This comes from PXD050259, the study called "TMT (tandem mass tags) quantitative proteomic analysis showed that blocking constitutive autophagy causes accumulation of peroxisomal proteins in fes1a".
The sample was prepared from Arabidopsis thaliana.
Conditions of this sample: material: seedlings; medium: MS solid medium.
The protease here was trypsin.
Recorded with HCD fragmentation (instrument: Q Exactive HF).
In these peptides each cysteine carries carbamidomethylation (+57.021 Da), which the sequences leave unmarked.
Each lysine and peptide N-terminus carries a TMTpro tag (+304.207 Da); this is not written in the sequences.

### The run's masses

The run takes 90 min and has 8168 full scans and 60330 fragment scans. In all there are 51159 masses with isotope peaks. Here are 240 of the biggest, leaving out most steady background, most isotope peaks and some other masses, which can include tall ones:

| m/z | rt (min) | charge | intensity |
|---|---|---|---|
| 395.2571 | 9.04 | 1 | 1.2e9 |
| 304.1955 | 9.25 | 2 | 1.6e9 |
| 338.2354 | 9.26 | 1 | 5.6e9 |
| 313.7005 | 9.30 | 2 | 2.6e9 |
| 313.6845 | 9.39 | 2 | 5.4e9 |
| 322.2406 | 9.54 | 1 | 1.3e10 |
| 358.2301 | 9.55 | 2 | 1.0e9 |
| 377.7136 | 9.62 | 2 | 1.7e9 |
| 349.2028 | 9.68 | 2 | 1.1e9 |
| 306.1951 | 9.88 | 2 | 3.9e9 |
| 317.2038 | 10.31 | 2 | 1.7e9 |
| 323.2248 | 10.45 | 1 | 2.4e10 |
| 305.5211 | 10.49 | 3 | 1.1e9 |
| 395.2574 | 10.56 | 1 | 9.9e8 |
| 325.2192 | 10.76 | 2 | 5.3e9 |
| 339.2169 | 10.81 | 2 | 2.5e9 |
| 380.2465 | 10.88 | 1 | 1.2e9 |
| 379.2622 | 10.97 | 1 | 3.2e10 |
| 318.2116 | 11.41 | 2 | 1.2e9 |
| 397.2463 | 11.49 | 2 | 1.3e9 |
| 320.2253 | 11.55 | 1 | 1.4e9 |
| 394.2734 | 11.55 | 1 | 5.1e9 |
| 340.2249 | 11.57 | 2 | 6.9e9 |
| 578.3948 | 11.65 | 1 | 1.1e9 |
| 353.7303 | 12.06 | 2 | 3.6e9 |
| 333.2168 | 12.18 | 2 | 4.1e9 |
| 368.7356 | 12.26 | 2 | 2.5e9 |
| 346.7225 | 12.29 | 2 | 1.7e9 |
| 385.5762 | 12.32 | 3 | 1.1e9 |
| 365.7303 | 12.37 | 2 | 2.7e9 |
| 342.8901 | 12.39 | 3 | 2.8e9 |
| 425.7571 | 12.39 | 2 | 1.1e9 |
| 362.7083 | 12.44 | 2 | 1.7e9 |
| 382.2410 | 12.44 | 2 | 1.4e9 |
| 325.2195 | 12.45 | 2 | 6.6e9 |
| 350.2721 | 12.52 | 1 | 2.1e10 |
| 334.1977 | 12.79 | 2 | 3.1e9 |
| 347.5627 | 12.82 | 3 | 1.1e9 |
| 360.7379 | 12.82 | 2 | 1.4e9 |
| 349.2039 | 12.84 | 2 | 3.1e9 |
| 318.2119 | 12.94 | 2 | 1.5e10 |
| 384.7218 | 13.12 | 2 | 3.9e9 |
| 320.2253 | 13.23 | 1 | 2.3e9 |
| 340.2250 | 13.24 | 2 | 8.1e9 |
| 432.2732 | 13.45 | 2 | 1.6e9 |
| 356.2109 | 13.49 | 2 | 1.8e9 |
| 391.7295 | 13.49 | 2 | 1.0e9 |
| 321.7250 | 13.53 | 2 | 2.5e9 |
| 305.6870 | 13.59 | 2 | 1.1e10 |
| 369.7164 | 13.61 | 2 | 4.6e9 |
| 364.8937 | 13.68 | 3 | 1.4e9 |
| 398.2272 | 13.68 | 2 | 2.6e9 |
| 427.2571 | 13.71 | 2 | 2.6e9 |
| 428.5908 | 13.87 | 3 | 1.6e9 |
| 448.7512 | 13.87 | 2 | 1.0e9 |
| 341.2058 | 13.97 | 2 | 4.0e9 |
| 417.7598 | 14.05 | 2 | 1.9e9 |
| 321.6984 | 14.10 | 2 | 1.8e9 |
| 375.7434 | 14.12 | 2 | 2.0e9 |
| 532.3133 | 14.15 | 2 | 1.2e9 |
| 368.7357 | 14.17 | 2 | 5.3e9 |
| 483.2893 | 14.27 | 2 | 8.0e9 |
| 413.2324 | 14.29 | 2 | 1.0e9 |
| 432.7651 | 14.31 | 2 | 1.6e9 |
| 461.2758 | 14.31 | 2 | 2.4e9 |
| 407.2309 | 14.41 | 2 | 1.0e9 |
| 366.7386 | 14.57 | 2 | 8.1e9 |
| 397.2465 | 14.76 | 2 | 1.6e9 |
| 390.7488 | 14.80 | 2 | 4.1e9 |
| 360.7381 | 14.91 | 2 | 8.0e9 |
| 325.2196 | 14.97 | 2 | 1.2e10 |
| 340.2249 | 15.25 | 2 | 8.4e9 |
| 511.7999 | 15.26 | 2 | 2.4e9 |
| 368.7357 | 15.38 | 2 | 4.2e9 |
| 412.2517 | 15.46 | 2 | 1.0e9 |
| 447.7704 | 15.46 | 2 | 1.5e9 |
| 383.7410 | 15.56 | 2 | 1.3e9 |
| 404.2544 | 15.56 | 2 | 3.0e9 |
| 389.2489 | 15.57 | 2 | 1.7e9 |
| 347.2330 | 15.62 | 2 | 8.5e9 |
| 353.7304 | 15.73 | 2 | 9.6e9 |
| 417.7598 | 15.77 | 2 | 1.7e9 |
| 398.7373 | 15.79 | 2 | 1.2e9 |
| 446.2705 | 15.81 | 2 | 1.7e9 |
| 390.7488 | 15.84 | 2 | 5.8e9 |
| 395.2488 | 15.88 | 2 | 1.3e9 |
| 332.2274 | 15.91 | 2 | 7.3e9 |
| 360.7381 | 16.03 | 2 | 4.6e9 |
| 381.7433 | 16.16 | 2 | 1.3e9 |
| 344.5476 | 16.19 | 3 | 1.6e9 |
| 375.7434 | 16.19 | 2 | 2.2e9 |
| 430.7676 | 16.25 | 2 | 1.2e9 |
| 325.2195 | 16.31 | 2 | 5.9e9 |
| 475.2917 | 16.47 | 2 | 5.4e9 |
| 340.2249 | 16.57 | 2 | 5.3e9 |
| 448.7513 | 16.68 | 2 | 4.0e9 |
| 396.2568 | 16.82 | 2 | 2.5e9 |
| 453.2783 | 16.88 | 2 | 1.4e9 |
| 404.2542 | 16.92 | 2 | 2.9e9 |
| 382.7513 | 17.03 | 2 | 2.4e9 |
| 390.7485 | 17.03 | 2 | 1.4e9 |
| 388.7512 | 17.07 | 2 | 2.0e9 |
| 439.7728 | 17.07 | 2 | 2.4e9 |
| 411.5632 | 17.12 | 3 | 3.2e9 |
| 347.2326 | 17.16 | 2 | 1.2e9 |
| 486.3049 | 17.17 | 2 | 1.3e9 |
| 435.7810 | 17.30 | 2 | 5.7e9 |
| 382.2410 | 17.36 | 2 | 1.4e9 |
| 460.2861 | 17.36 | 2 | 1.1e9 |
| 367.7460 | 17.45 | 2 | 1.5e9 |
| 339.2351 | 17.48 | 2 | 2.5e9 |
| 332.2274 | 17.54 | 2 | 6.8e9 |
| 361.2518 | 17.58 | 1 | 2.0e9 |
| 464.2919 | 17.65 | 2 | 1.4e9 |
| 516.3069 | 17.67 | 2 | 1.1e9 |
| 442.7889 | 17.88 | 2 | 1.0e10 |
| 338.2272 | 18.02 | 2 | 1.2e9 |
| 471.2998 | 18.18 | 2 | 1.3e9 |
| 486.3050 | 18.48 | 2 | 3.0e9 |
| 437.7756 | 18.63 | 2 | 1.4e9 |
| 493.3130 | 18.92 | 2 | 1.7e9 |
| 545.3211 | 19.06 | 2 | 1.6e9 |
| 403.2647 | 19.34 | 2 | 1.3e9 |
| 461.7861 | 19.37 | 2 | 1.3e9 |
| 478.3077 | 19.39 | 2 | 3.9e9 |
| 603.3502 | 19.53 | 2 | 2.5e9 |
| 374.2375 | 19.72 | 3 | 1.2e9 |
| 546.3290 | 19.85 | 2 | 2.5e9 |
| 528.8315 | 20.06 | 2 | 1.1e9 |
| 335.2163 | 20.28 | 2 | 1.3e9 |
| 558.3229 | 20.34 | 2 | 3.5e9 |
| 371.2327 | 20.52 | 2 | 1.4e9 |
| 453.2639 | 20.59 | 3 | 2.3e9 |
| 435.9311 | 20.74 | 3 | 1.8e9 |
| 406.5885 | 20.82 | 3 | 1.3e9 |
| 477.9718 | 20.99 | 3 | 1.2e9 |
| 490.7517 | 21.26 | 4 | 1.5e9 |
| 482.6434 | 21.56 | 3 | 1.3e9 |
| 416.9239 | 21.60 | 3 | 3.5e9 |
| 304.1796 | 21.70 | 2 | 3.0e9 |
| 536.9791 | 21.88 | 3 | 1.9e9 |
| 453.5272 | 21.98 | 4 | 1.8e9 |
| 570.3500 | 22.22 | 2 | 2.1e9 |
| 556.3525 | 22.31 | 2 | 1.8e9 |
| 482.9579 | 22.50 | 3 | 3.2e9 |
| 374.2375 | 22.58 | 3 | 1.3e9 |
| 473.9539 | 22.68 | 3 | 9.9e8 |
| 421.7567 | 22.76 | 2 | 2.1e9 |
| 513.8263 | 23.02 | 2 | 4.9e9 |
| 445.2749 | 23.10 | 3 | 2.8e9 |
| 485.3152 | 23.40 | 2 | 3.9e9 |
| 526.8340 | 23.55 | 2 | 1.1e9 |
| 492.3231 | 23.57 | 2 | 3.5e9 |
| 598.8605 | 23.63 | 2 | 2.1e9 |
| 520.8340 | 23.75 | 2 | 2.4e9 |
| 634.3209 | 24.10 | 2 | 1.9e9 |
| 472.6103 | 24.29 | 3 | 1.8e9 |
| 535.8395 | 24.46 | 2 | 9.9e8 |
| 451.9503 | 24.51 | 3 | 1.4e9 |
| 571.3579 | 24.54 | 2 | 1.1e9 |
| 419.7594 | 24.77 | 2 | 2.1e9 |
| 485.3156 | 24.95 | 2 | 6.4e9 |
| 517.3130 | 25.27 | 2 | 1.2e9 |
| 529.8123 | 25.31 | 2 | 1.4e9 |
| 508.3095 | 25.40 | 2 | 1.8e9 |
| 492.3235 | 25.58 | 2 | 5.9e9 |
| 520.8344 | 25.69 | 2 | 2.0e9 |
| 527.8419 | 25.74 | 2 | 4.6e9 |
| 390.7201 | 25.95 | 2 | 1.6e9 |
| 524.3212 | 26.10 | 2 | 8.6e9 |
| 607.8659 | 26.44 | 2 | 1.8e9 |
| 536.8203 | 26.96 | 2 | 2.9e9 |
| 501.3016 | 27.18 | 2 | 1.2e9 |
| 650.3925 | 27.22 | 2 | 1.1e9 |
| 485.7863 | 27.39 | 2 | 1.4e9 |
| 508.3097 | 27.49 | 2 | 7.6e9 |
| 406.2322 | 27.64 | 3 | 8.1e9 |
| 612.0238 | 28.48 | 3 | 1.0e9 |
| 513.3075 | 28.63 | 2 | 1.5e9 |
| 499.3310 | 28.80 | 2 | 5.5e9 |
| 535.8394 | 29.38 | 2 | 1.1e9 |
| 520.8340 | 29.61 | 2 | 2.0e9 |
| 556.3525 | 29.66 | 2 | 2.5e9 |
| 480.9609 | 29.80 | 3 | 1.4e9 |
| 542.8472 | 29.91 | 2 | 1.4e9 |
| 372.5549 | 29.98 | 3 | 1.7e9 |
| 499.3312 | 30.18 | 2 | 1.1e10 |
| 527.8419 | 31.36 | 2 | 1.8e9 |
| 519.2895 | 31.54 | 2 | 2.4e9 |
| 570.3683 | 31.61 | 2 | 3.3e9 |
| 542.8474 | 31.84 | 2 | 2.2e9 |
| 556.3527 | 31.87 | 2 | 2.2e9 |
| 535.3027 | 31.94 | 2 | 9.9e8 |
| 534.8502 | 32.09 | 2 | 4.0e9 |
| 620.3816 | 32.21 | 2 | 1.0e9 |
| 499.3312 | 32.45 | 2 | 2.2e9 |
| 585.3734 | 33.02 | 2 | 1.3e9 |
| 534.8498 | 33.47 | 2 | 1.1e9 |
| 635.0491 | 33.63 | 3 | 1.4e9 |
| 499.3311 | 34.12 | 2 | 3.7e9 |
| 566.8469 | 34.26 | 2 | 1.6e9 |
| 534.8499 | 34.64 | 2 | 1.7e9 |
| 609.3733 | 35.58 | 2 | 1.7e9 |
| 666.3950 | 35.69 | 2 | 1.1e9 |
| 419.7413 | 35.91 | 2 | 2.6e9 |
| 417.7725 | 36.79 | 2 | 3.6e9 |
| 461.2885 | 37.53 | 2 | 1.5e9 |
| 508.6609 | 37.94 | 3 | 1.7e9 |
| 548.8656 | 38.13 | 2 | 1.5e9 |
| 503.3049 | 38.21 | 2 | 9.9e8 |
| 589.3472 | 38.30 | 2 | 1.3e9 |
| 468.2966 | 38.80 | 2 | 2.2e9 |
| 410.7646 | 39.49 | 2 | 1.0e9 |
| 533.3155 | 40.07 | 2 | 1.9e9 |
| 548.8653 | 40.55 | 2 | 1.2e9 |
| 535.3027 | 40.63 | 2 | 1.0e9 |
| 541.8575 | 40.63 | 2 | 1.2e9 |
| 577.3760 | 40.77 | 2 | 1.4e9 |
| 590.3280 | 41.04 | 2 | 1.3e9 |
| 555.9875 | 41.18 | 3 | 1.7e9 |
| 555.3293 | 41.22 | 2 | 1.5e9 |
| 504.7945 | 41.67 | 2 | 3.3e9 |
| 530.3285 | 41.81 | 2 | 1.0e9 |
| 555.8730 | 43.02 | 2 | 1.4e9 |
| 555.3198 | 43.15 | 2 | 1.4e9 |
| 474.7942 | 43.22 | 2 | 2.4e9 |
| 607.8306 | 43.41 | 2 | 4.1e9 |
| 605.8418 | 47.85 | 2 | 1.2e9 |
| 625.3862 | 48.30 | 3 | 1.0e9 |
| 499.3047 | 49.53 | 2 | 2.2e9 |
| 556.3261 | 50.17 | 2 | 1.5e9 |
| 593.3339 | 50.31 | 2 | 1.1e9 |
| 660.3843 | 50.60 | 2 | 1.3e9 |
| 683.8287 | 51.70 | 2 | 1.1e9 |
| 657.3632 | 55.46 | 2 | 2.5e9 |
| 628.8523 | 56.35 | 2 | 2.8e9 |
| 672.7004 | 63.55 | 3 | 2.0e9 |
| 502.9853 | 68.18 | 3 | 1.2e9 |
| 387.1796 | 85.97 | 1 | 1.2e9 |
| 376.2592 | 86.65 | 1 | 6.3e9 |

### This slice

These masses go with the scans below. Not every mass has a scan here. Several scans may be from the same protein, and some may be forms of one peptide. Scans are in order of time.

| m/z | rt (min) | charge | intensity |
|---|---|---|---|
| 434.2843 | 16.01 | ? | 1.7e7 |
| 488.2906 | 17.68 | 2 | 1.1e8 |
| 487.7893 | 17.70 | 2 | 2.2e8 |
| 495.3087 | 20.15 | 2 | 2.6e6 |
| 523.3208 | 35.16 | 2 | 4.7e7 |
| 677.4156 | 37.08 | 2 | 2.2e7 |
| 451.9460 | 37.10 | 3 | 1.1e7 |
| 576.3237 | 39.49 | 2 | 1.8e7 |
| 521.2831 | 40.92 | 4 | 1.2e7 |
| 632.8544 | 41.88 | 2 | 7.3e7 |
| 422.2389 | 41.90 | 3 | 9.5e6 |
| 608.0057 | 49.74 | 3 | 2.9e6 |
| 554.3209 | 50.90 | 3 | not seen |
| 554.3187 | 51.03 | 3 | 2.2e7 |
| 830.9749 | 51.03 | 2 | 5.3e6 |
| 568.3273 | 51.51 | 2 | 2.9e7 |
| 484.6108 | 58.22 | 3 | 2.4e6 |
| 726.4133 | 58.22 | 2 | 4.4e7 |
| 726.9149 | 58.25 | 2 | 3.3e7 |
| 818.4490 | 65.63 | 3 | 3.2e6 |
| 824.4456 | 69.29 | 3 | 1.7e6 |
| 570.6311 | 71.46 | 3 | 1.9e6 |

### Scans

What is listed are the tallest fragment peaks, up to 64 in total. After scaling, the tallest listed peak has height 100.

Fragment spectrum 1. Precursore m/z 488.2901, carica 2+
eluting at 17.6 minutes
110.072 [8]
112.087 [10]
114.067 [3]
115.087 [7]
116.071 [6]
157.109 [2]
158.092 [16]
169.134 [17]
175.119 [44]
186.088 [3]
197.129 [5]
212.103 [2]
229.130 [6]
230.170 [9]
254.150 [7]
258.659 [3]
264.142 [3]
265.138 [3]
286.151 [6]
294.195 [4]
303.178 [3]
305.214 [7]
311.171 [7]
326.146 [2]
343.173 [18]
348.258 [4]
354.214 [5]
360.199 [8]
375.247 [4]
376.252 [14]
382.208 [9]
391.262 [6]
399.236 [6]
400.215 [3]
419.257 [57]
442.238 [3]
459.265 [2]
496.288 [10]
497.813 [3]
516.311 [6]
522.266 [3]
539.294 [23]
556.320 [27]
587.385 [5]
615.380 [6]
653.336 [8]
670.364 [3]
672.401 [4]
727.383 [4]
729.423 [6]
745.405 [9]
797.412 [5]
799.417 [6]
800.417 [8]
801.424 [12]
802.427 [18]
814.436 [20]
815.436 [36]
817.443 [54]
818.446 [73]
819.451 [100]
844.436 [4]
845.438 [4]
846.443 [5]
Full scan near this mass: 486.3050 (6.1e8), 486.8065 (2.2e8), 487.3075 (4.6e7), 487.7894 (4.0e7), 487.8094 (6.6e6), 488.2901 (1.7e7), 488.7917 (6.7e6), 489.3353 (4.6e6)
Sequences that fit: {"NPVGGAR selected as M+1": "99%"}
From: NADH dehydrogenase [ubiquinone] iron-sulfur protein 1, mitochondrial (EMB1467, Q9FGI6)
Peaks accounted for:
ion	m/z
imm. R-NH3	112.09
y1-H2O	157.11
y1-NH3	158.09
y1	175.12
internal GGA	186.09
y2-NH3	229.13
internal PVG	254.15
y3-NH3	286.15
y3	303.18
tag ion	305.21
internal PVGG	311.17
y4-NH3	343.17
y4	360.20
internal PVGGA	382.21
a1	391.26
b1	419.26
y5-NH3	442.24
y5	459.27
b2	516.31
y6-NH3	539.29
y6	556.32
a3	587.39
b3	615.38
b4	672.40
b5	729.42

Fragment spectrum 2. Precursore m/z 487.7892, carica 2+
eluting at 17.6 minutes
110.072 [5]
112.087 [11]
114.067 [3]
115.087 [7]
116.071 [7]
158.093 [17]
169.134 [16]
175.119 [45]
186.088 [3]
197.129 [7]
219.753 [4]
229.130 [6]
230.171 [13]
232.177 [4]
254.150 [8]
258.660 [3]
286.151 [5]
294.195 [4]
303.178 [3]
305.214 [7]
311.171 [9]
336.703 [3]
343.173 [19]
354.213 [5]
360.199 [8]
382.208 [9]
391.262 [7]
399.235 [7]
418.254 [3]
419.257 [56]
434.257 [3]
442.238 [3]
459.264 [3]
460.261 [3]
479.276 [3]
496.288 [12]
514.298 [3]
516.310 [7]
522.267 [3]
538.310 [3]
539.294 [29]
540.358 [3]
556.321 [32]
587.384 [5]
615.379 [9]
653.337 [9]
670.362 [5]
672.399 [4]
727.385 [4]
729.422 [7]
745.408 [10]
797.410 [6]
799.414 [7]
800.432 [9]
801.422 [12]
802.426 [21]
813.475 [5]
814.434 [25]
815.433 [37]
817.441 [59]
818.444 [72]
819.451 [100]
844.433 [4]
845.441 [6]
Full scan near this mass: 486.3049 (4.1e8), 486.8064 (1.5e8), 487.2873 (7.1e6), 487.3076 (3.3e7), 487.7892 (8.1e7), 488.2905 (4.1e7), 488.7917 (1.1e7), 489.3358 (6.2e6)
Sequences that fit: {"NPVGGAR": "99%"}
From: NADH dehydrogenase [ubiquinone] iron-sulfur protein 1, mitochondrial (EMB1467, Q9FGI6)
Peaks accounted for:
ion	m/z
imm. R-NH3	112.09
y1-NH3	158.09
y1	175.12
internal GGA	186.09
y2-NH3	229.13
internal PVG	254.15
y3-NH3	286.15
y3	303.18
tag ion	305.21
internal PVGG	311.17
y4-NH3	343.17
y4	360.20
internal PVGGA	382.21
a1	391.26
b1	419.26
y5-NH3	442.24
y5	459.26
prec-NH3 2+	479.28
b2	516.31
y6-NH3	539.29
y6	556.32
a3	587.38
b3	615.38
b4	672.40
b5	729.42

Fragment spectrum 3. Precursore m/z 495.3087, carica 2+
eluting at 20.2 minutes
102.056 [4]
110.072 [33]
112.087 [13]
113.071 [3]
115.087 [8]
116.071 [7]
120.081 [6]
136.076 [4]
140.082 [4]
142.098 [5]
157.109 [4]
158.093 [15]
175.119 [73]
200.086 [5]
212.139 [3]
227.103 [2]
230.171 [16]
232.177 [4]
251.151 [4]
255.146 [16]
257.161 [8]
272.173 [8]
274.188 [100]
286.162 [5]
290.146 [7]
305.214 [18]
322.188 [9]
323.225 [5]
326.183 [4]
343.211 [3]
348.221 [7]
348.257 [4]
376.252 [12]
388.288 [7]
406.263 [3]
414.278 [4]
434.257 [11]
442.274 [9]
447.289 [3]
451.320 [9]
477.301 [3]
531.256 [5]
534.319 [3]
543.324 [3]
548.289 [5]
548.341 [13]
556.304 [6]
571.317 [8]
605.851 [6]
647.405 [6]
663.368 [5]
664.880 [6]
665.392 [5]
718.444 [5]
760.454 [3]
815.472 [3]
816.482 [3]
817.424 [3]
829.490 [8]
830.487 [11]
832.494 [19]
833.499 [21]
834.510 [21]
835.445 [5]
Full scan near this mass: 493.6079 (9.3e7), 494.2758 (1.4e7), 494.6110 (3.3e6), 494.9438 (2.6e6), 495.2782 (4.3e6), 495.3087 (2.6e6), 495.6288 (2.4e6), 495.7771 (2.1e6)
Sequences that fit: {"AATVAPR": "99%"}
From: Protein MICRORCHIDIA 1 (MORC1, Q84WV6)
Peaks accounted for:
ion	m/z
imm. R-NH3	112.09
y1-H2O	157.11
y1-NH3	158.09
y1	175.12
y2-NH3	255.15
y2	272.17
tag ion	305.21
y3-NH3	326.18
y3	343.21
a1	348.26
b1	376.25
y4	442.27
b2	447.29
y5	543.32
b3	548.34
b4	647.41
b5	718.44

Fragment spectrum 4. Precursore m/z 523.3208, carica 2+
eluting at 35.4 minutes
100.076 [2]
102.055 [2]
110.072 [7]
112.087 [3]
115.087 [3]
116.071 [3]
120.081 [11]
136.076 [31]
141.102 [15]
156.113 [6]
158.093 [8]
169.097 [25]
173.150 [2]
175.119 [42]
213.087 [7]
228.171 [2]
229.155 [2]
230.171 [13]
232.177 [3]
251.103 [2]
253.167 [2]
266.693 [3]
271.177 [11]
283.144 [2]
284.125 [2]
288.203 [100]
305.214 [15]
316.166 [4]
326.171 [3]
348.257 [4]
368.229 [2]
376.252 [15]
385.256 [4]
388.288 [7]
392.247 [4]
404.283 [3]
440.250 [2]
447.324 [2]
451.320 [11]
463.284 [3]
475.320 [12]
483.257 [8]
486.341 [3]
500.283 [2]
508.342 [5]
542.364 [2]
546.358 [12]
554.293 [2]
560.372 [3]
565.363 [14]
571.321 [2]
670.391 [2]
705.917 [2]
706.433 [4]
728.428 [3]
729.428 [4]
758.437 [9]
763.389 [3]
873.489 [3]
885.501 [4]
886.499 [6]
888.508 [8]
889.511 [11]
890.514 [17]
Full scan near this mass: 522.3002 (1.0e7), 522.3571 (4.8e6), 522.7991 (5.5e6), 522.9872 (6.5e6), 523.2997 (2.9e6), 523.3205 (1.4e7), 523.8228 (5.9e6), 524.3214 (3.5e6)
Sequences that fit: {"AVAPDLR": "90%"}
From: hypothetical protein (AT9943_LOCUS10199, A0A7G2EIM8)
Peaks accounted for:
ion	m/z
imm. R-NH3	112.09
internal AP-CO	141.10
y1-NH3	158.09
internal AP	169.10
y1	175.12
internal PD	213.09
y2-NH3	271.18
internal APD	284.13
y2	288.20
tag ion	305.21
internal PDL	326.17
a1	348.26
b1	376.25
a2	447.32
b2	475.32
y4-NH3	483.26
y4	500.28
b3	546.36
y5-NH3	554.29
y5	571.32
y6	670.39
b5	758.44

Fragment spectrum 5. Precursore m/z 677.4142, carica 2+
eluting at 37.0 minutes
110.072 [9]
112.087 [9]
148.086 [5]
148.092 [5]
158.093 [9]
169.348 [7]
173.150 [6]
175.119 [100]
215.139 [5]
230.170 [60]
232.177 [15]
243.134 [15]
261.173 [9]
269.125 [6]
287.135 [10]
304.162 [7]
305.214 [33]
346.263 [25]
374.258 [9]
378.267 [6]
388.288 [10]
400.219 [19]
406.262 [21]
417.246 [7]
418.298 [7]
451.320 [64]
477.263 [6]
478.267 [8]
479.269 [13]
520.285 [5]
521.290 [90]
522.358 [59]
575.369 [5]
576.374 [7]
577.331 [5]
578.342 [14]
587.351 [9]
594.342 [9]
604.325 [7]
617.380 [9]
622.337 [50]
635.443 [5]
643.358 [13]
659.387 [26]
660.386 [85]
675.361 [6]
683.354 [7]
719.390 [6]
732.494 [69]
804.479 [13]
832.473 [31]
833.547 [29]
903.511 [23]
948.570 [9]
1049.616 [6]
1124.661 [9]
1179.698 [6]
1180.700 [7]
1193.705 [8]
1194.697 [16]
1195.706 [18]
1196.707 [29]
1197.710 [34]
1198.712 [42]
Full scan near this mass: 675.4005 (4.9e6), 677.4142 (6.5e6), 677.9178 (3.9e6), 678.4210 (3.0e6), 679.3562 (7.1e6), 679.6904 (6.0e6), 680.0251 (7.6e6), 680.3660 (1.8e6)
Sequences that fit: {"TDTPIAK": "99%"}
From: NADH dehydrogenase [ubiquinone] iron-sulfur protein 1, mitochondrial (EMB1467, Q9FGI6)
Peaks accounted for:
ion	m/z
tag ion	305.21
a1	378.27
b1	406.26
y1	451.32
b2	521.29
y2	522.36
a3	594.34
b3-H2O	604.33
b3	622.34
y3	635.44
b4	719.39
y4	732.49
a5	804.48
b5	832.47
y5	833.55
b6	903.51
y6	948.57

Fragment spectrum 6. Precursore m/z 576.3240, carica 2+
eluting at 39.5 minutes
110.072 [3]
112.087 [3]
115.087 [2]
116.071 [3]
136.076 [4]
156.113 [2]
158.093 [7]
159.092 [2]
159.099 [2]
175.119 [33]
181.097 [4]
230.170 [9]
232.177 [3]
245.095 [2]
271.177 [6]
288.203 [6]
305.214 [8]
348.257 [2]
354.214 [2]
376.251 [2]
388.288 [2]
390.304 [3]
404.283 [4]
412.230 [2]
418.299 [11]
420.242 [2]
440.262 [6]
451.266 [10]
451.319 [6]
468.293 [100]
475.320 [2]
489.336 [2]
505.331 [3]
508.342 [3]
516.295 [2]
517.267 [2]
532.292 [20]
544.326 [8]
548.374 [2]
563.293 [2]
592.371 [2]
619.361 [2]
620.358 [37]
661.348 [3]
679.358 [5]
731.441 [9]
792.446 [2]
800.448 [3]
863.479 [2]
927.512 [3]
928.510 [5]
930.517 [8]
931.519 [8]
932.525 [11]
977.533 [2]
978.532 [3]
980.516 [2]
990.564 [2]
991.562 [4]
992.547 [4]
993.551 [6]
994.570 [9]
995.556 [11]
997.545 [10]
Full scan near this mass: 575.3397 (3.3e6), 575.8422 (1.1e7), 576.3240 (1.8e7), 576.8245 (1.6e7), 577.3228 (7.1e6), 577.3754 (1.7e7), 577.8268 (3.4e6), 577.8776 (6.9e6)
Sequences that fit: {"LSDPM(+15.99)IR": "95%"}
From: NADH dehydrogenase [ubiquinone] iron-sulfur protein 1, mitochondrial (EMB1467, Q9FGI6)
Peaks accounted for:
ion	m/z
imm. R-NH3	112.09
y1-NH3	158.09
y1	175.12
y2-NH3	271.18
y2	288.20
tag ion	305.21
a1	390.30
b1	418.30
y4-CH4SO	468.29
b2	505.33
y4	532.29
prec-CH4SO 2+	544.33
b3	620.36
b5-CH4SO	800.45
b6	977.53

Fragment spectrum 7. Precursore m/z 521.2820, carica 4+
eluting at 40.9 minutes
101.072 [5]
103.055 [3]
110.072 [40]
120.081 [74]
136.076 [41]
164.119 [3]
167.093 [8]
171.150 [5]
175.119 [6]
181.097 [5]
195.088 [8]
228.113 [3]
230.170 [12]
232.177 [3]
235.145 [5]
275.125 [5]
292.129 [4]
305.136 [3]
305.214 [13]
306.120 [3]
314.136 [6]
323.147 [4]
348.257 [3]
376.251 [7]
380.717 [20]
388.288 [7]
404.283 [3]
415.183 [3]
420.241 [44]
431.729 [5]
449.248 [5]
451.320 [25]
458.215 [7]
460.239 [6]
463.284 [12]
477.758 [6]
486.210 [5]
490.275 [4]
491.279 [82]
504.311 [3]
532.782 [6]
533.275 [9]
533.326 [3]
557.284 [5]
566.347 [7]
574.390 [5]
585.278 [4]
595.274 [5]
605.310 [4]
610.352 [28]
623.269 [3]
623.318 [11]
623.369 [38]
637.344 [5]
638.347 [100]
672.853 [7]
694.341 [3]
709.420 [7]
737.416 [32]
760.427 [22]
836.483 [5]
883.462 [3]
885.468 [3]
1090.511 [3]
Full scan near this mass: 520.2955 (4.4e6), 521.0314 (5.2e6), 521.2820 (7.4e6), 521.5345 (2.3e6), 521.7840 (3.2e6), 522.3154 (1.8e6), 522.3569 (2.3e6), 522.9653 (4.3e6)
Sequences that fit: {"DAFVVYQGHHGDK selected as M+1": "99%"}
From: NADH dehydrogenase [ubiquinone] iron-sulfur protein 1, mitochondrial (EMB1467, Q9FGI6)
Peaks accounted for:
ion	m/z
imm. Q	101.07
imm. H	110.07
imm. F	120.08
imm. Y	136.08
internal GH-CO	167.09
internal GH	195.09
internal HH	275.13
internal YQ	292.13
tag ion	305.21
internal QGH	323.15
y4 2+	380.72
b1	420.24
y5 2+	449.25
y1	451.32
a2	463.28
y6 2+	477.76
internal YQGH	486.21
b2	491.28
y7-H2O 2+	532.78
y7-NH3 2+	533.28
y2	566.35
a3	610.35
y8 2+	623.32
y3	623.37
b3	638.35
y9 2+	672.85
a4	709.42
b4	737.42
y4	760.43
b5	836.48

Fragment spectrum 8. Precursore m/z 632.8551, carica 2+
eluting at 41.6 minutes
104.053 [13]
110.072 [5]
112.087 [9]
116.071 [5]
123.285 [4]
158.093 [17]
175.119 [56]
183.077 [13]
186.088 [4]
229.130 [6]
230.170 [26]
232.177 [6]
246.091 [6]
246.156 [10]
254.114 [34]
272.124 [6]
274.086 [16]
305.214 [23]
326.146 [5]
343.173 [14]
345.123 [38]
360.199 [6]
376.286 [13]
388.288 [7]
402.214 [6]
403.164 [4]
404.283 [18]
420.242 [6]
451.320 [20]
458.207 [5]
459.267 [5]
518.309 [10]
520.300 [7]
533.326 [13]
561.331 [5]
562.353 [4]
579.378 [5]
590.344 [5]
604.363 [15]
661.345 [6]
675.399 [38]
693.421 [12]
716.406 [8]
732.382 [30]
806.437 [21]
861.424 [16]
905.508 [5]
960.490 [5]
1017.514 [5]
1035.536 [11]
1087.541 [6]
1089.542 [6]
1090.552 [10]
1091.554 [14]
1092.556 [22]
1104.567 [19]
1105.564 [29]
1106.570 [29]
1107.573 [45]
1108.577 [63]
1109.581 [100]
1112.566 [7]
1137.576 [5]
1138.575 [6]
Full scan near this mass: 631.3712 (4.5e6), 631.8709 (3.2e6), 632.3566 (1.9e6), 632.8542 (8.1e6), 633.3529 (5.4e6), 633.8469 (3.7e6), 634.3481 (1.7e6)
Sequences that fit: {"VEAAMVNAR": "99%"}
From: NADH dehydrogenase [ubiquinone] iron-sulfur protein 1, mitochondrial (EMB1467, Q9FGI6)
Peaks accounted for:
ion	m/z
imm. M	104.05
imm. R-NH3	112.09
y1-NH3	158.09
y1	175.12
y2-NH3	229.13
y2	246.16
internal EAA-H2O	254.11
internal EAA	272.12
tag ion	305.21
y3-NH3	343.17
y3	360.20
a1	376.29
internal EAAM	403.16
b1	404.28
y4	459.27
b2	533.33
b3	604.36
y6	661.35
b4	675.40
y7	732.38
b5	806.44
y8	861.42
b6	905.51

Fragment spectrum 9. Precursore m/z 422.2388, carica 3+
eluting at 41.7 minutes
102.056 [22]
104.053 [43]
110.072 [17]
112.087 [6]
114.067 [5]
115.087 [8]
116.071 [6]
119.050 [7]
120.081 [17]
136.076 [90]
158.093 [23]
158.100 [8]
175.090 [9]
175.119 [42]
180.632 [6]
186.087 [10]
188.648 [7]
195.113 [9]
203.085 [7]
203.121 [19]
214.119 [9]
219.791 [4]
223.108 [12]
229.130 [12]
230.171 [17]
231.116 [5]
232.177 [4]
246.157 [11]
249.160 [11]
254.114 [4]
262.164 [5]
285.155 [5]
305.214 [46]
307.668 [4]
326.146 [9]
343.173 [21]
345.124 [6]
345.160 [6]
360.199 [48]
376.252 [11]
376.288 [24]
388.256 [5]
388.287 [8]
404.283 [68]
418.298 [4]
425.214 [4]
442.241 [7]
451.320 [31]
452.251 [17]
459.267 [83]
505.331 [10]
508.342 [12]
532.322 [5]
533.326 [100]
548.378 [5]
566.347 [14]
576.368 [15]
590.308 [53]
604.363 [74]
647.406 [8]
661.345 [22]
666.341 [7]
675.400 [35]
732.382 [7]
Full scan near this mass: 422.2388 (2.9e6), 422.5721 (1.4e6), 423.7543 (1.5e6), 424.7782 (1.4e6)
The same neutral mass as scan 8, at another charge and at about the same time. The peaks in common include scan 8's b3, b4, y1, y2, y3, y4, y6 and y7.
Sequences that fit: {"VEAAMVNAR": "99%"}
From: NADH dehydrogenase [ubiquinone] iron-sulfur protein 1, mitochondrial (EMB1467, Q9FGI6)
Peaks accounted for:
ion	m/z
imm. E	102.06
imm. M	104.05
imm. R-NH3	112.09
y1-NH3	158.09
internal AM-CO	175.09
y1	175.12
internal NA	186.09
internal AM	203.09
internal MV-CO	203.12
internal VN	214.12
y2-NH3	229.13
internal MV	231.12
y2	246.16
internal VNA	285.16
tag ion	305.21
y3-NH3	343.17
internal MVN	345.16
y3	360.20
a1	376.29
b1	404.28
y4-NH3	442.24
y4	459.27
a2	505.33
b2	533.33
a3	576.37
y5	590.31
b3	604.36
a4	647.41
y6	661.35
b4	675.40
y7	732.38

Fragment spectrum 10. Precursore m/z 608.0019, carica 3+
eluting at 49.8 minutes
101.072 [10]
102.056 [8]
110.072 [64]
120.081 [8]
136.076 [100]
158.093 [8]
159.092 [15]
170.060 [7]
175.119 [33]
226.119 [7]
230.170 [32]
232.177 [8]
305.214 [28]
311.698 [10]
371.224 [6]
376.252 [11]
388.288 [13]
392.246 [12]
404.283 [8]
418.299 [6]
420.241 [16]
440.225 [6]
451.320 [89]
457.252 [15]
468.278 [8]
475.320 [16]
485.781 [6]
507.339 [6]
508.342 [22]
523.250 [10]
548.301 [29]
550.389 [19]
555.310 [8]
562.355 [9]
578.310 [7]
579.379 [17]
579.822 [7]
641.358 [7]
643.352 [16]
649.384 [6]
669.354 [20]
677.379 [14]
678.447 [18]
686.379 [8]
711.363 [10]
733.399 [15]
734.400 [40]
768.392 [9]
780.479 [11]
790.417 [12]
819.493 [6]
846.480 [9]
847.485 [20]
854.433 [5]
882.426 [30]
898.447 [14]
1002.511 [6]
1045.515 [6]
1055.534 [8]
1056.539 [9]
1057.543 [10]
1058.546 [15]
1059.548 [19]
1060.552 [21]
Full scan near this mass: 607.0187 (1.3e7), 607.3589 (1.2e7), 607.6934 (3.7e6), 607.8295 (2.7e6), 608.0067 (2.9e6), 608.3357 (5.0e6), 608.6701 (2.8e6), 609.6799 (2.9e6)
Sequences that fit: {"DQYGNYVVQK": "95%"}
From: Pumilio homolog 6, chloroplastic (APUM6, Q9C5E7)
Peaks accounted for:
ion	m/z
imm. Q	101.07
imm. Y	136.08
tag ion	305.21
a1	392.25
b1	420.24
y1	451.32
b2	548.30
y2-NH3	562.36
y2	579.38
y3	678.45
b3	711.36
b4	768.39
a5	854.43
b5	882.43
Another precursor seems to contribute: YIDSDHFSVPQGR (3+), giving y1 175.12, y4 457.25, y6 643.35, y7 790.42, b5 898.45

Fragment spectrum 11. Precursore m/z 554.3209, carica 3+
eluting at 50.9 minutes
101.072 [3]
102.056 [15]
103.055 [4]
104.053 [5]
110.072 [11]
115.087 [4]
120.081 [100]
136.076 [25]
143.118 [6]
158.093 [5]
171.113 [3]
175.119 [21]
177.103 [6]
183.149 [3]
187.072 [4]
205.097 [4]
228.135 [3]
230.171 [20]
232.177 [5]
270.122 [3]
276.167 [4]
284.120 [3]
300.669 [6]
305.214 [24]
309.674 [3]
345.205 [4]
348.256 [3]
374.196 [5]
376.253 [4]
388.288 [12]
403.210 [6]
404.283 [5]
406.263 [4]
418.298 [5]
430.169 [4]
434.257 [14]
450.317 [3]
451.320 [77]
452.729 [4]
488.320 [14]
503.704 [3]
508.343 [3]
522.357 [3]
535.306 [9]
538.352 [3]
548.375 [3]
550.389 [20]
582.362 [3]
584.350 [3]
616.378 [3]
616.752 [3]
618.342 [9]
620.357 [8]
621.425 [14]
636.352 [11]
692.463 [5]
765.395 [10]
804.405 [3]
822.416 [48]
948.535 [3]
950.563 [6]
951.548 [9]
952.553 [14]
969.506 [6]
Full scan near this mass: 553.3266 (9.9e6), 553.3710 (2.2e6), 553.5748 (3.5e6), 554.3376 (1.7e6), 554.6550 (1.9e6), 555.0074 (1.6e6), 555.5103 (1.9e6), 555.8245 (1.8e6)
Sequences that fit: {"ETTEGFAAVK": "99%"}
From: UDP-glucose 6-dehydrogenase 3 (UGD3, Q9LF33)
Peaks accounted for:
ion	m/z
imm. E	102.06
imm. F	120.08
internal AV-CO	143.12
internal AV	171.11
internal GF-CO	177.10
internal EG	187.07
internal GF	205.10
tag ion	305.21
a1	406.26
b1	434.26
y1	451.32
b2	535.31
y2	550.39
b3-H2O	618.34
y3	621.43
b3	636.35
y4	692.46
b4	765.40
b5-H2O	804.41
b5	822.42

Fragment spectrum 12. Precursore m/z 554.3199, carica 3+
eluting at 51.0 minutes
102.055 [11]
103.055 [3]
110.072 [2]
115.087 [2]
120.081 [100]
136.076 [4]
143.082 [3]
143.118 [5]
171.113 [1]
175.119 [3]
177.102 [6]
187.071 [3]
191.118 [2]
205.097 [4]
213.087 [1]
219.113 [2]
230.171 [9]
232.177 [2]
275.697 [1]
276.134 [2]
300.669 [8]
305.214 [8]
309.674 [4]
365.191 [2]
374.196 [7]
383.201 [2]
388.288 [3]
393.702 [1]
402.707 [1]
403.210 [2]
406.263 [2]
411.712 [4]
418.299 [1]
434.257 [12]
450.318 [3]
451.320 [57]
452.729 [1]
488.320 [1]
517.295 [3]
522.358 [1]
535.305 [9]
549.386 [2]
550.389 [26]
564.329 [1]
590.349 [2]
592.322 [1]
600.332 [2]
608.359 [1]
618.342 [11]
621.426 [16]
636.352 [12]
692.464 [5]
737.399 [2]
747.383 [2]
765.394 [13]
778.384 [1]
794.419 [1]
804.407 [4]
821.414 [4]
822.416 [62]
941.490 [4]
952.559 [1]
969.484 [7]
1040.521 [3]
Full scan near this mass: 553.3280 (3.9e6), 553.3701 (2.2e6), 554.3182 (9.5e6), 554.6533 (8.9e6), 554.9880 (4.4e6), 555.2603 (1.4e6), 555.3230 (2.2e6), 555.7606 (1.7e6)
The same precursor as scan 11 and at about the same time. Shared peaks include scan 11's b2, b3, b4, b5, y1, y2, y3 and y4.
Sequences that fit: {"ETTEGFAAVK": "99%"}
From: UDP-glucose 6-dehydrogenase 3 (UGD3, Q9LF33)
Peaks accounted for:
ion	m/z
imm. E	102.06
internal AA-CO	115.09
imm. F	120.08
internal AA	143.08
internal AV-CO	143.12
internal AV	171.11
internal GF-CO	177.10
internal EG	187.07
internal FA-CO	191.12
internal GF	205.10
internal FA	219.11
y2 2+	275.70
internal GFA	276.13
tag ion	305.21
a1	406.26
b1	434.26
y1	451.32
b2-H2O	517.30
b2	535.31
y2	550.39
a3	608.36
b3-H2O	618.34
y3	621.43
b3	636.35
y4	692.46
a4	737.40
b4-H2O	747.38
b4	765.39
a5	794.42
b5-H2O	804.41
b5	822.42
a6	941.49
b6	969.48
b7	1040.52

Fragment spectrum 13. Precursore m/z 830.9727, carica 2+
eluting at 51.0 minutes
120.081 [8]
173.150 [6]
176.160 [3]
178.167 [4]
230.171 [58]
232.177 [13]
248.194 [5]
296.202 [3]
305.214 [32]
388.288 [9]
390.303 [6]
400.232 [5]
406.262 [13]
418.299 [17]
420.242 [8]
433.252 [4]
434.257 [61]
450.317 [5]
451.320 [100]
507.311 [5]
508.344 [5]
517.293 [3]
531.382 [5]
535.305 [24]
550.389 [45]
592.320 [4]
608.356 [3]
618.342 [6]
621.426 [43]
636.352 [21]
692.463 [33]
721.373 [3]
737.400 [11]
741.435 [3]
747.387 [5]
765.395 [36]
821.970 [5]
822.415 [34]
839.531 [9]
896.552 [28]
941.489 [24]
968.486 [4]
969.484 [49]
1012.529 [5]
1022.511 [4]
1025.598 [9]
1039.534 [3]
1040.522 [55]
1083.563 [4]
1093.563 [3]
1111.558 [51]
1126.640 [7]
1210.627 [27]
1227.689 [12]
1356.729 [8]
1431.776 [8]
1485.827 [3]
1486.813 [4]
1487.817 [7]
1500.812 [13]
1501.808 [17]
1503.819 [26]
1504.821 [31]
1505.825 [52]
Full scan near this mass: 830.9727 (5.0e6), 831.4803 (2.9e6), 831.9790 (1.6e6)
The same neutral mass as scan 12, in a different charge state and at about the same time. Shared peaks include scan 12's b4, b5, b6, b7, y1, y2, y3 and y4.
Sequences that fit: {"ETTEGFAAVK": "99%"}
From: UDP-glucose 6-dehydrogenase 3 (UGD3, Q9LF33)
Peaks accounted for:
ion	m/z
imm. F	120.08
tag ion	305.21
a1	406.26
b1	434.26
y1	451.32
a2	507.31
b2-H2O	517.29
b2	535.31
y2	550.39
a3	608.36
b3-H2O	618.34
y3	621.43
b3	636.35
y4	692.46
a4	737.40
b4-H2O	747.39
b4	765.40
prec-H2O 2+	821.97
b5	822.42
y5	839.53
y6	896.55
a6	941.49
b6	969.48
a7	1012.53
b7-H2O	1022.51
y7	1025.60
b7	1040.52
a8	1083.56
b8	1111.56
y8	1126.64
b9	1210.63
y9	1227.69

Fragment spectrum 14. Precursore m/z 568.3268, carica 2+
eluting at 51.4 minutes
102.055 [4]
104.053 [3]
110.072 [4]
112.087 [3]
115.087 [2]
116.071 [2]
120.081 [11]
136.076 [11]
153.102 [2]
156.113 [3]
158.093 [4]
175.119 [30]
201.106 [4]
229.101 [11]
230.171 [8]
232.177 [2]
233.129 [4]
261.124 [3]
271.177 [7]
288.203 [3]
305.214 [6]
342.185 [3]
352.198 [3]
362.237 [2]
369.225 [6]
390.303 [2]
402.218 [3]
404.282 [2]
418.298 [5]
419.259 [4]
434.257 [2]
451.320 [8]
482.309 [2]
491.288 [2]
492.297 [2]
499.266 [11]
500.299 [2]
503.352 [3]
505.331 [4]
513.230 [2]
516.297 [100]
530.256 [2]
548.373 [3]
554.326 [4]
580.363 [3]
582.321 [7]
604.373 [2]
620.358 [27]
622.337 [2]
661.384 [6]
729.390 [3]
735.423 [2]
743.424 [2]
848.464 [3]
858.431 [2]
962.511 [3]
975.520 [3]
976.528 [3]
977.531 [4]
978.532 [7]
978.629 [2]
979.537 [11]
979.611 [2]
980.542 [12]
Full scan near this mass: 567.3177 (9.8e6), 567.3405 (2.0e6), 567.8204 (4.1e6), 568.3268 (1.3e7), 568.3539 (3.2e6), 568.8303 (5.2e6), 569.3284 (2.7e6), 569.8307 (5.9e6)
Against scan 6, the neutral mass is about 15.99 Da lighter. Recurring here: that scan's b1, b2, b3, y1 and y2. Shifted by that mass: scan 6's y4 to 516.30.
Sequences that fit: {"LSDPMIR": "85%"}
From: NADH dehydrogenase [ubiquinone] iron-sulfur protein 1, mitochondrial (EMB1467, Q9FGI6)
Peaks accounted for:
ion	m/z
imm. M	104.05
imm. R-NH3	112.09
y1-NH3	158.09
y1	175.12
internal PM-CO	201.11
internal PM	229.10
y2-NH3	271.18
y2	288.20
tag ion	305.21
internal PMI	342.19
a1	390.30
y3-NH3	402.22
b1	418.30
y4-NH3	499.27
b2	505.33
y4	516.30
b3	620.36

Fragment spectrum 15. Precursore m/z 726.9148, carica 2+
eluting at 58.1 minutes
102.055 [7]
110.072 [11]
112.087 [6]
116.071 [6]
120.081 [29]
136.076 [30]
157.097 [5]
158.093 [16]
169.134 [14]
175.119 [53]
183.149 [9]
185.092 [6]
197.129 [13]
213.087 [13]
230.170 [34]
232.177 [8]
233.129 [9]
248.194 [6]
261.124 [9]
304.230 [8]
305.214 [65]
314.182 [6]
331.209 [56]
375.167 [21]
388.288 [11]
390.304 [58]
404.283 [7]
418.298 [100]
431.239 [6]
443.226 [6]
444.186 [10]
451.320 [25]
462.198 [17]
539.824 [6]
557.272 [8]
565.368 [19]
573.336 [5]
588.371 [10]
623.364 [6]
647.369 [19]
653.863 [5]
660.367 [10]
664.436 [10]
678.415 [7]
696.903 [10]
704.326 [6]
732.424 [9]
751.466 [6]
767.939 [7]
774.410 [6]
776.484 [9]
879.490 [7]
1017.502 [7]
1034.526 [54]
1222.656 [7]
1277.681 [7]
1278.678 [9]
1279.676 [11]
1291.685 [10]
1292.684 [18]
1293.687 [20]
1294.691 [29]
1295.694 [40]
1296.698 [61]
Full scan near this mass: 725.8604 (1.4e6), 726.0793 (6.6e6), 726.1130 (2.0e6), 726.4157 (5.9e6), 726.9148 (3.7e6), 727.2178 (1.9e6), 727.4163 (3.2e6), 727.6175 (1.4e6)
Sequences that fit: {"LPYNSIEGVR selected as M+1": "99%"}
From: NADH dehydrogenase [ubiquinone] iron-sulfur protein 1, mitochondrial (EMB1467, Q9FGI6)
Peaks accounted for:
ion	m/z
imm. E	102.06
imm. R-NH3	112.09
imm. Y	136.08
y1-NH3	158.09
y1	175.12
tag ion	305.21
y3-NH3	314.18
y3	331.21
internal PYN	375.17
a1	390.30
b1	418.30
y4-NH3	443.23
internal PYNS	462.20
y5	573.34
y6	660.37
b3	678.42
internal PYNSIE	704.33
y7	774.41
b5	879.49
y9-NH3	1017.50
y9	1034.53

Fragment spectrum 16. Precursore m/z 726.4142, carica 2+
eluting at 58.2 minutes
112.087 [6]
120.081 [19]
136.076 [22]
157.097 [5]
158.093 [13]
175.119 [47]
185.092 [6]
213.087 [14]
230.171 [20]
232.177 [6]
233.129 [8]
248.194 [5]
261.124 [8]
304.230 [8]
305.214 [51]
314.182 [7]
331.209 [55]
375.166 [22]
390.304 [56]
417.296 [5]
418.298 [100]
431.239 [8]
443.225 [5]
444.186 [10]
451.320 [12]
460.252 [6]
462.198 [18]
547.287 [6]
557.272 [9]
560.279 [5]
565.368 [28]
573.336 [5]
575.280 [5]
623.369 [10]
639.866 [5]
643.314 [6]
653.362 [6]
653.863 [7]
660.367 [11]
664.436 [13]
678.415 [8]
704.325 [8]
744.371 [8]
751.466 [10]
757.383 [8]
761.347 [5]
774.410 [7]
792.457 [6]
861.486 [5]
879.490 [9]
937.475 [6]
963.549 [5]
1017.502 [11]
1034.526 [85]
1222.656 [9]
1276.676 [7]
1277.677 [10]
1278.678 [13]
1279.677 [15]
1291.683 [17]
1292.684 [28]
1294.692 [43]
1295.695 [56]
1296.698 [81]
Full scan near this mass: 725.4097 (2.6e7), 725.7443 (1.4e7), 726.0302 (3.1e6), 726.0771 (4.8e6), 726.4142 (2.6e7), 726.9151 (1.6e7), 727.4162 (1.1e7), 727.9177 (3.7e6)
Sequences that fit: {"LPYNSIEGVR": "99%"}
From: NADH dehydrogenase [ubiquinone] iron-sulfur protein 1, mitochondrial (EMB1467, Q9FGI6)
Peaks accounted for:
ion	m/z
imm. R-NH3	112.09
imm. Y	136.08
internal GV	157.10
y1-NH3	158.09
y1	175.12
internal PY-CO	233.13
internal PY	261.12
tag ion	305.21
y3-NH3	314.18
y3	331.21
internal PYN	375.17
a1	390.30
b1	418.30
y4-NH3	443.23
y4	460.25
internal PYNS	462.20
y5	573.34
internal PYNSI	575.28
y6	660.37
b3	678.42
internal PYNSIE	704.33
y7-NH3	757.38
y7	774.41
b4	792.46
b5-H2O	861.49
b5	879.49
y8	937.48
y9-NH3	1017.50
y9	1034.53

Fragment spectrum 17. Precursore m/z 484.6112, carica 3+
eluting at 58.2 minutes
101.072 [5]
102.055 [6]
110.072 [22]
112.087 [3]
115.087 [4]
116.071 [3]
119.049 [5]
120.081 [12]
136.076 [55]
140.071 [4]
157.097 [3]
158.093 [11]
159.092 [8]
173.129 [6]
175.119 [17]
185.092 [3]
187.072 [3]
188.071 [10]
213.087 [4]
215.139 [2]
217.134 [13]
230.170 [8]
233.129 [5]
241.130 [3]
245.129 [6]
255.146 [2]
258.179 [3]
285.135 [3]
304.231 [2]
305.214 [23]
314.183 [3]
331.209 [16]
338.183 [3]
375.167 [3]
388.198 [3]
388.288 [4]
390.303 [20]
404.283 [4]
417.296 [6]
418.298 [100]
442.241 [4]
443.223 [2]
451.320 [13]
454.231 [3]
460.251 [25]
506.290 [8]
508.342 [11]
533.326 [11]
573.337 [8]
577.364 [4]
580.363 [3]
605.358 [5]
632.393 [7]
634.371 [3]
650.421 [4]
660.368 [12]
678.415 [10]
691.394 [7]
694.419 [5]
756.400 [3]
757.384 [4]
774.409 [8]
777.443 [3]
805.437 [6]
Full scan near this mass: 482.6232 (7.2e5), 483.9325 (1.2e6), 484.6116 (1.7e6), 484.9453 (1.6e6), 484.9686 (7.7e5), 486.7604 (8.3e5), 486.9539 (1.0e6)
The same neutral mass as scan 16, at another charge and at about the same time. Recurring here: that scan's b1, b3, y1, y3, y4, y5, y6 and y7.
Sequences that fit: {"LPYNSIEGVR": "99%"}
From: NADH dehydrogenase [ubiquinone] iron-sulfur protein 1, mitochondrial (EMB1467, Q9FGI6)
Peaks accounted for:
ion	m/z
imm. E	102.06
imm. R-NH3	112.09
imm. Y	136.08
internal GV	157.10
y1-NH3	158.09
y1	175.12
internal EG	187.07
tag ion	305.21
y3-NH3	314.18
y3	331.21
internal PYN	375.17
a1	390.30
b1	418.30
y4-H2O	442.24
y4-NH3	443.22
y4	460.25
y5	573.34
a3	650.42
y6	660.37
b3	678.42
y7-H2O	756.40
y7-NH3	757.38
y7	774.41

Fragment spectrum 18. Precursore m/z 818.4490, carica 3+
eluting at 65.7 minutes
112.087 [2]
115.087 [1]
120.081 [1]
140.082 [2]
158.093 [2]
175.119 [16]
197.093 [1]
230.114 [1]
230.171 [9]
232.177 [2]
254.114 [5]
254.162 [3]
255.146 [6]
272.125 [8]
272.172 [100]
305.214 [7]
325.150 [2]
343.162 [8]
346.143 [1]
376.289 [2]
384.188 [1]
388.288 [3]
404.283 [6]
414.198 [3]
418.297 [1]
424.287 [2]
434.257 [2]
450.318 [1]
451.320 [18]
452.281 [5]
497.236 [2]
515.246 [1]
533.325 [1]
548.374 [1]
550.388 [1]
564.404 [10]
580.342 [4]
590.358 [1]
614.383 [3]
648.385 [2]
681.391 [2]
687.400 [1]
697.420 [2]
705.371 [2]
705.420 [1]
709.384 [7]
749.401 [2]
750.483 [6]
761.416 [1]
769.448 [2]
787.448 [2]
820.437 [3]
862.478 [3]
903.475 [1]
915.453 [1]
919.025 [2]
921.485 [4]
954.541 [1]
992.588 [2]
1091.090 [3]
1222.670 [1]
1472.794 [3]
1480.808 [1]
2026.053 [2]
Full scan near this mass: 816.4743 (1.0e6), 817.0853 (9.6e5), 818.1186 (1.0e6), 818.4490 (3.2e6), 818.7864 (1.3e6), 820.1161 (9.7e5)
Sequences that fit: {"FQEPGKIEGEIASADPR selected as M+1": "99%"}
From: hypothetical protein (AT9943_LOCUS10199, A0A7G2EIM8)
Peaks accounted for:
ion	m/z
imm. R-NH3	112.09
imm. F	120.08
y1-NH3	158.09
y1	175.12
internal ASA	230.11
y2-H2O	254.16
y2-NH3	255.15
y2	272.17
tag ion	305.21
a1	424.29
b1	452.28
b2	580.34
b6 2+	648.39
a3	681.39
b3	709.38
b8 2+	769.45
b10 2+	862.48
y9	915.45
b11 2+	919.03
b12 2+	954.54
b15 2+	1091.09

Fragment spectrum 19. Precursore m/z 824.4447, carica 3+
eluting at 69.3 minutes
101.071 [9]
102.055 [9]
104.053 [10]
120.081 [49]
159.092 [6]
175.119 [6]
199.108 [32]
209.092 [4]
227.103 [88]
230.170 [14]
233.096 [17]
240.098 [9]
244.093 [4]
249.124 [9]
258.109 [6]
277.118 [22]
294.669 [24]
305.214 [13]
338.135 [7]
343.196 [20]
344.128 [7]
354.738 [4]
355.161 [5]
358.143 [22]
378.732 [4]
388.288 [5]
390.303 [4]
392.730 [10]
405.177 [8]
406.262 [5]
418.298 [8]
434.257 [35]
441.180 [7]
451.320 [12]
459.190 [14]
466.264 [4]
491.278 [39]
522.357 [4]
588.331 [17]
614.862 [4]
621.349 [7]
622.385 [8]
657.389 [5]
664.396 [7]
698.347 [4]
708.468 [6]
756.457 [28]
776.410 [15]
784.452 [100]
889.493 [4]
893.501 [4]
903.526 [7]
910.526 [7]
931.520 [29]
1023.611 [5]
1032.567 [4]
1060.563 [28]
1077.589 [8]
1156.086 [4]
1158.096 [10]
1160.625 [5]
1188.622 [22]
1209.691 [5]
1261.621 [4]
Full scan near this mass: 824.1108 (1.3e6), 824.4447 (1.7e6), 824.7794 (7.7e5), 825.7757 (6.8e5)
Sequences that fit: {"LNEDINEEWISDKTR selected as M+1": "90%"}
From: NADH dehydrogenase [ubiquinone] iron-sulfur protein 1, mitochondrial (EMB1467, Q9FGI6)
Peaks accounted for:
ion	m/z
imm. E	102.06
imm. W	159.09
y1	175.12
tag ion	305.21
y3 2+	354.74
a1	390.30
b1	418.30
y3	708.47
b4	776.41
b5	889.49
y5-NH3	893.50
y5	910.53
y6	1023.61
y7	1209.69
b8	1261.62

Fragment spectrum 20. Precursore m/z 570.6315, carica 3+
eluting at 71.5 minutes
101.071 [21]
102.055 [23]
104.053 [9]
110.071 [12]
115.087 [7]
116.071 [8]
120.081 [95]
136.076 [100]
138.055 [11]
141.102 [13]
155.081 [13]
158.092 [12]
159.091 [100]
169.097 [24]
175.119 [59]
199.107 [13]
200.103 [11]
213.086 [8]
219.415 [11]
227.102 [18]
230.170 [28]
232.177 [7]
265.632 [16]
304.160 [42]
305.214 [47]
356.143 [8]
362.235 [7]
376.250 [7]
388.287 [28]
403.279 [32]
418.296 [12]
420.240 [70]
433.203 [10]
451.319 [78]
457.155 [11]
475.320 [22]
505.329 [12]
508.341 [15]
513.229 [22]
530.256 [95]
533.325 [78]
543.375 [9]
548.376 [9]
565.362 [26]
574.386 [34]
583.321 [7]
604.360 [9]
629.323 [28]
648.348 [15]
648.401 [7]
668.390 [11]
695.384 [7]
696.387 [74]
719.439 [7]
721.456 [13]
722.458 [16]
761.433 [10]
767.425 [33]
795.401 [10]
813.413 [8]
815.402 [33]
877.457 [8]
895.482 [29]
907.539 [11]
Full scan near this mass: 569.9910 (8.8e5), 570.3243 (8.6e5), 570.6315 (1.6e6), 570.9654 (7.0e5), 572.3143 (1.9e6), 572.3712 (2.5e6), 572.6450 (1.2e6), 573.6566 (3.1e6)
Sequences that fit: {"DIYAQWVPEER": "99%"}
From: UDP-glucose 6-dehydrogenase 3 (UGD3, Q9LF33)
Peaks accounted for:
ion	m/z
imm. Q	101.07
imm. E	102.06
imm. Y	136.08
y1-NH3	158.09
imm. W	159.09
y1	175.12
internal PE-CO	199.11
internal AQ	200.10
internal PE	227.10
y4 2+	265.63
y2	304.16
tag ion	305.21
internal PEE	356.14
b1	420.24
y3	433.20
a2	505.33
y4-NH3	513.23
y4	530.26
b2	533.33
y5	629.32
a3	668.39
b3	696.39
b4	767.43
y6	815.40
b5	895.48

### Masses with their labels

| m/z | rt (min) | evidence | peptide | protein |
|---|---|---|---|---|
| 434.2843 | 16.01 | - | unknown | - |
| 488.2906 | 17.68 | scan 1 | NPVGGAR selected as M+1 | EMB1467 |
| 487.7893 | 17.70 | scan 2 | NPVGGAR | EMB1467 |
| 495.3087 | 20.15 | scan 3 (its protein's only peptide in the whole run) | AATVAPR | MORC1 (rests on one peptide) |
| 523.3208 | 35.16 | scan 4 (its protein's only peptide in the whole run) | AVAPDLR | hypothetical protein (A0A7G2EIM8) (rests on one peptide) |
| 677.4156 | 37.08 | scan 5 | TDTPIAK | EMB1467 |
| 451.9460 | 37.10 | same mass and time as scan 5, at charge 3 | TDTPIAK | EMB1467 |
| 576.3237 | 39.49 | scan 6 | LSDPM(+15.99)IR | EMB1467 |
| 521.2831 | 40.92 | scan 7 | DAFVVYQGHHGDK selected as M+1 | EMB1467 |
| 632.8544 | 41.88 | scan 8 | VEAAMVNAR | EMB1467 |
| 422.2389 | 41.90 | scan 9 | VEAAMVNAR | EMB1467 |
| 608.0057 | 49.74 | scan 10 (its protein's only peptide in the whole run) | DQYGNYVVQK | APUM6 (rests on one peptide) |
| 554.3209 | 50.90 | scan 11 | ETTEGFAAVK | UGD3 |
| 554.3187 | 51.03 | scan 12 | ETTEGFAAVK | UGD3 |
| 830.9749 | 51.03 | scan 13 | ETTEGFAAVK | UGD3 |
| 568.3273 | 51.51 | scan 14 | LSDPMIR | EMB1467 |
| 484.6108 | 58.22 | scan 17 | LPYNSIEGVR | EMB1467 |
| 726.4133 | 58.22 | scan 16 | LPYNSIEGVR | EMB1467 |
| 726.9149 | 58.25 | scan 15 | LPYNSIEGVR selected as M+1 | EMB1467 |
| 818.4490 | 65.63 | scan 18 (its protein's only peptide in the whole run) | FQEPGKIEGEIASADPR selected as M+1 | hypothetical protein (A0A7G2EIM8) (rests on one peptide) |
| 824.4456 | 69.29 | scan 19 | LNEDINEEWISDKTR selected as M+1 | EMB1467 |
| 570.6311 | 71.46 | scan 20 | DIYAQWVPEER | UGD3 |

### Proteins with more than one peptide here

- Scans 1, 2, 5, 6, 7, 8, 9, 14, 15, 16, 17 and 19: 7 peptides of NADH dehydrogenase [ubiquinone] iron-sulfur protein 1, mitochondrial (EMB1467, Q9FGI6). These scans cover residues 58-64, 146-152, 319-333, 344-350, 449-457, 597-609 and 668-677 of its 748 residues.
- Scans 4 and 18: 2 peptides of hypothetical protein (AT9943_LOCUS10199, A0A7G2EIM8). These scans cover residues 638-644 and 740-756 of its 913 residues.
- Scans 11, 12, 13 and 20: 2 peptides of UDP-glucose 6-dehydrogenase 3 (UGD3, Q9LF33). These scans cover residues 180-189 and 193-203 of its 480 residues.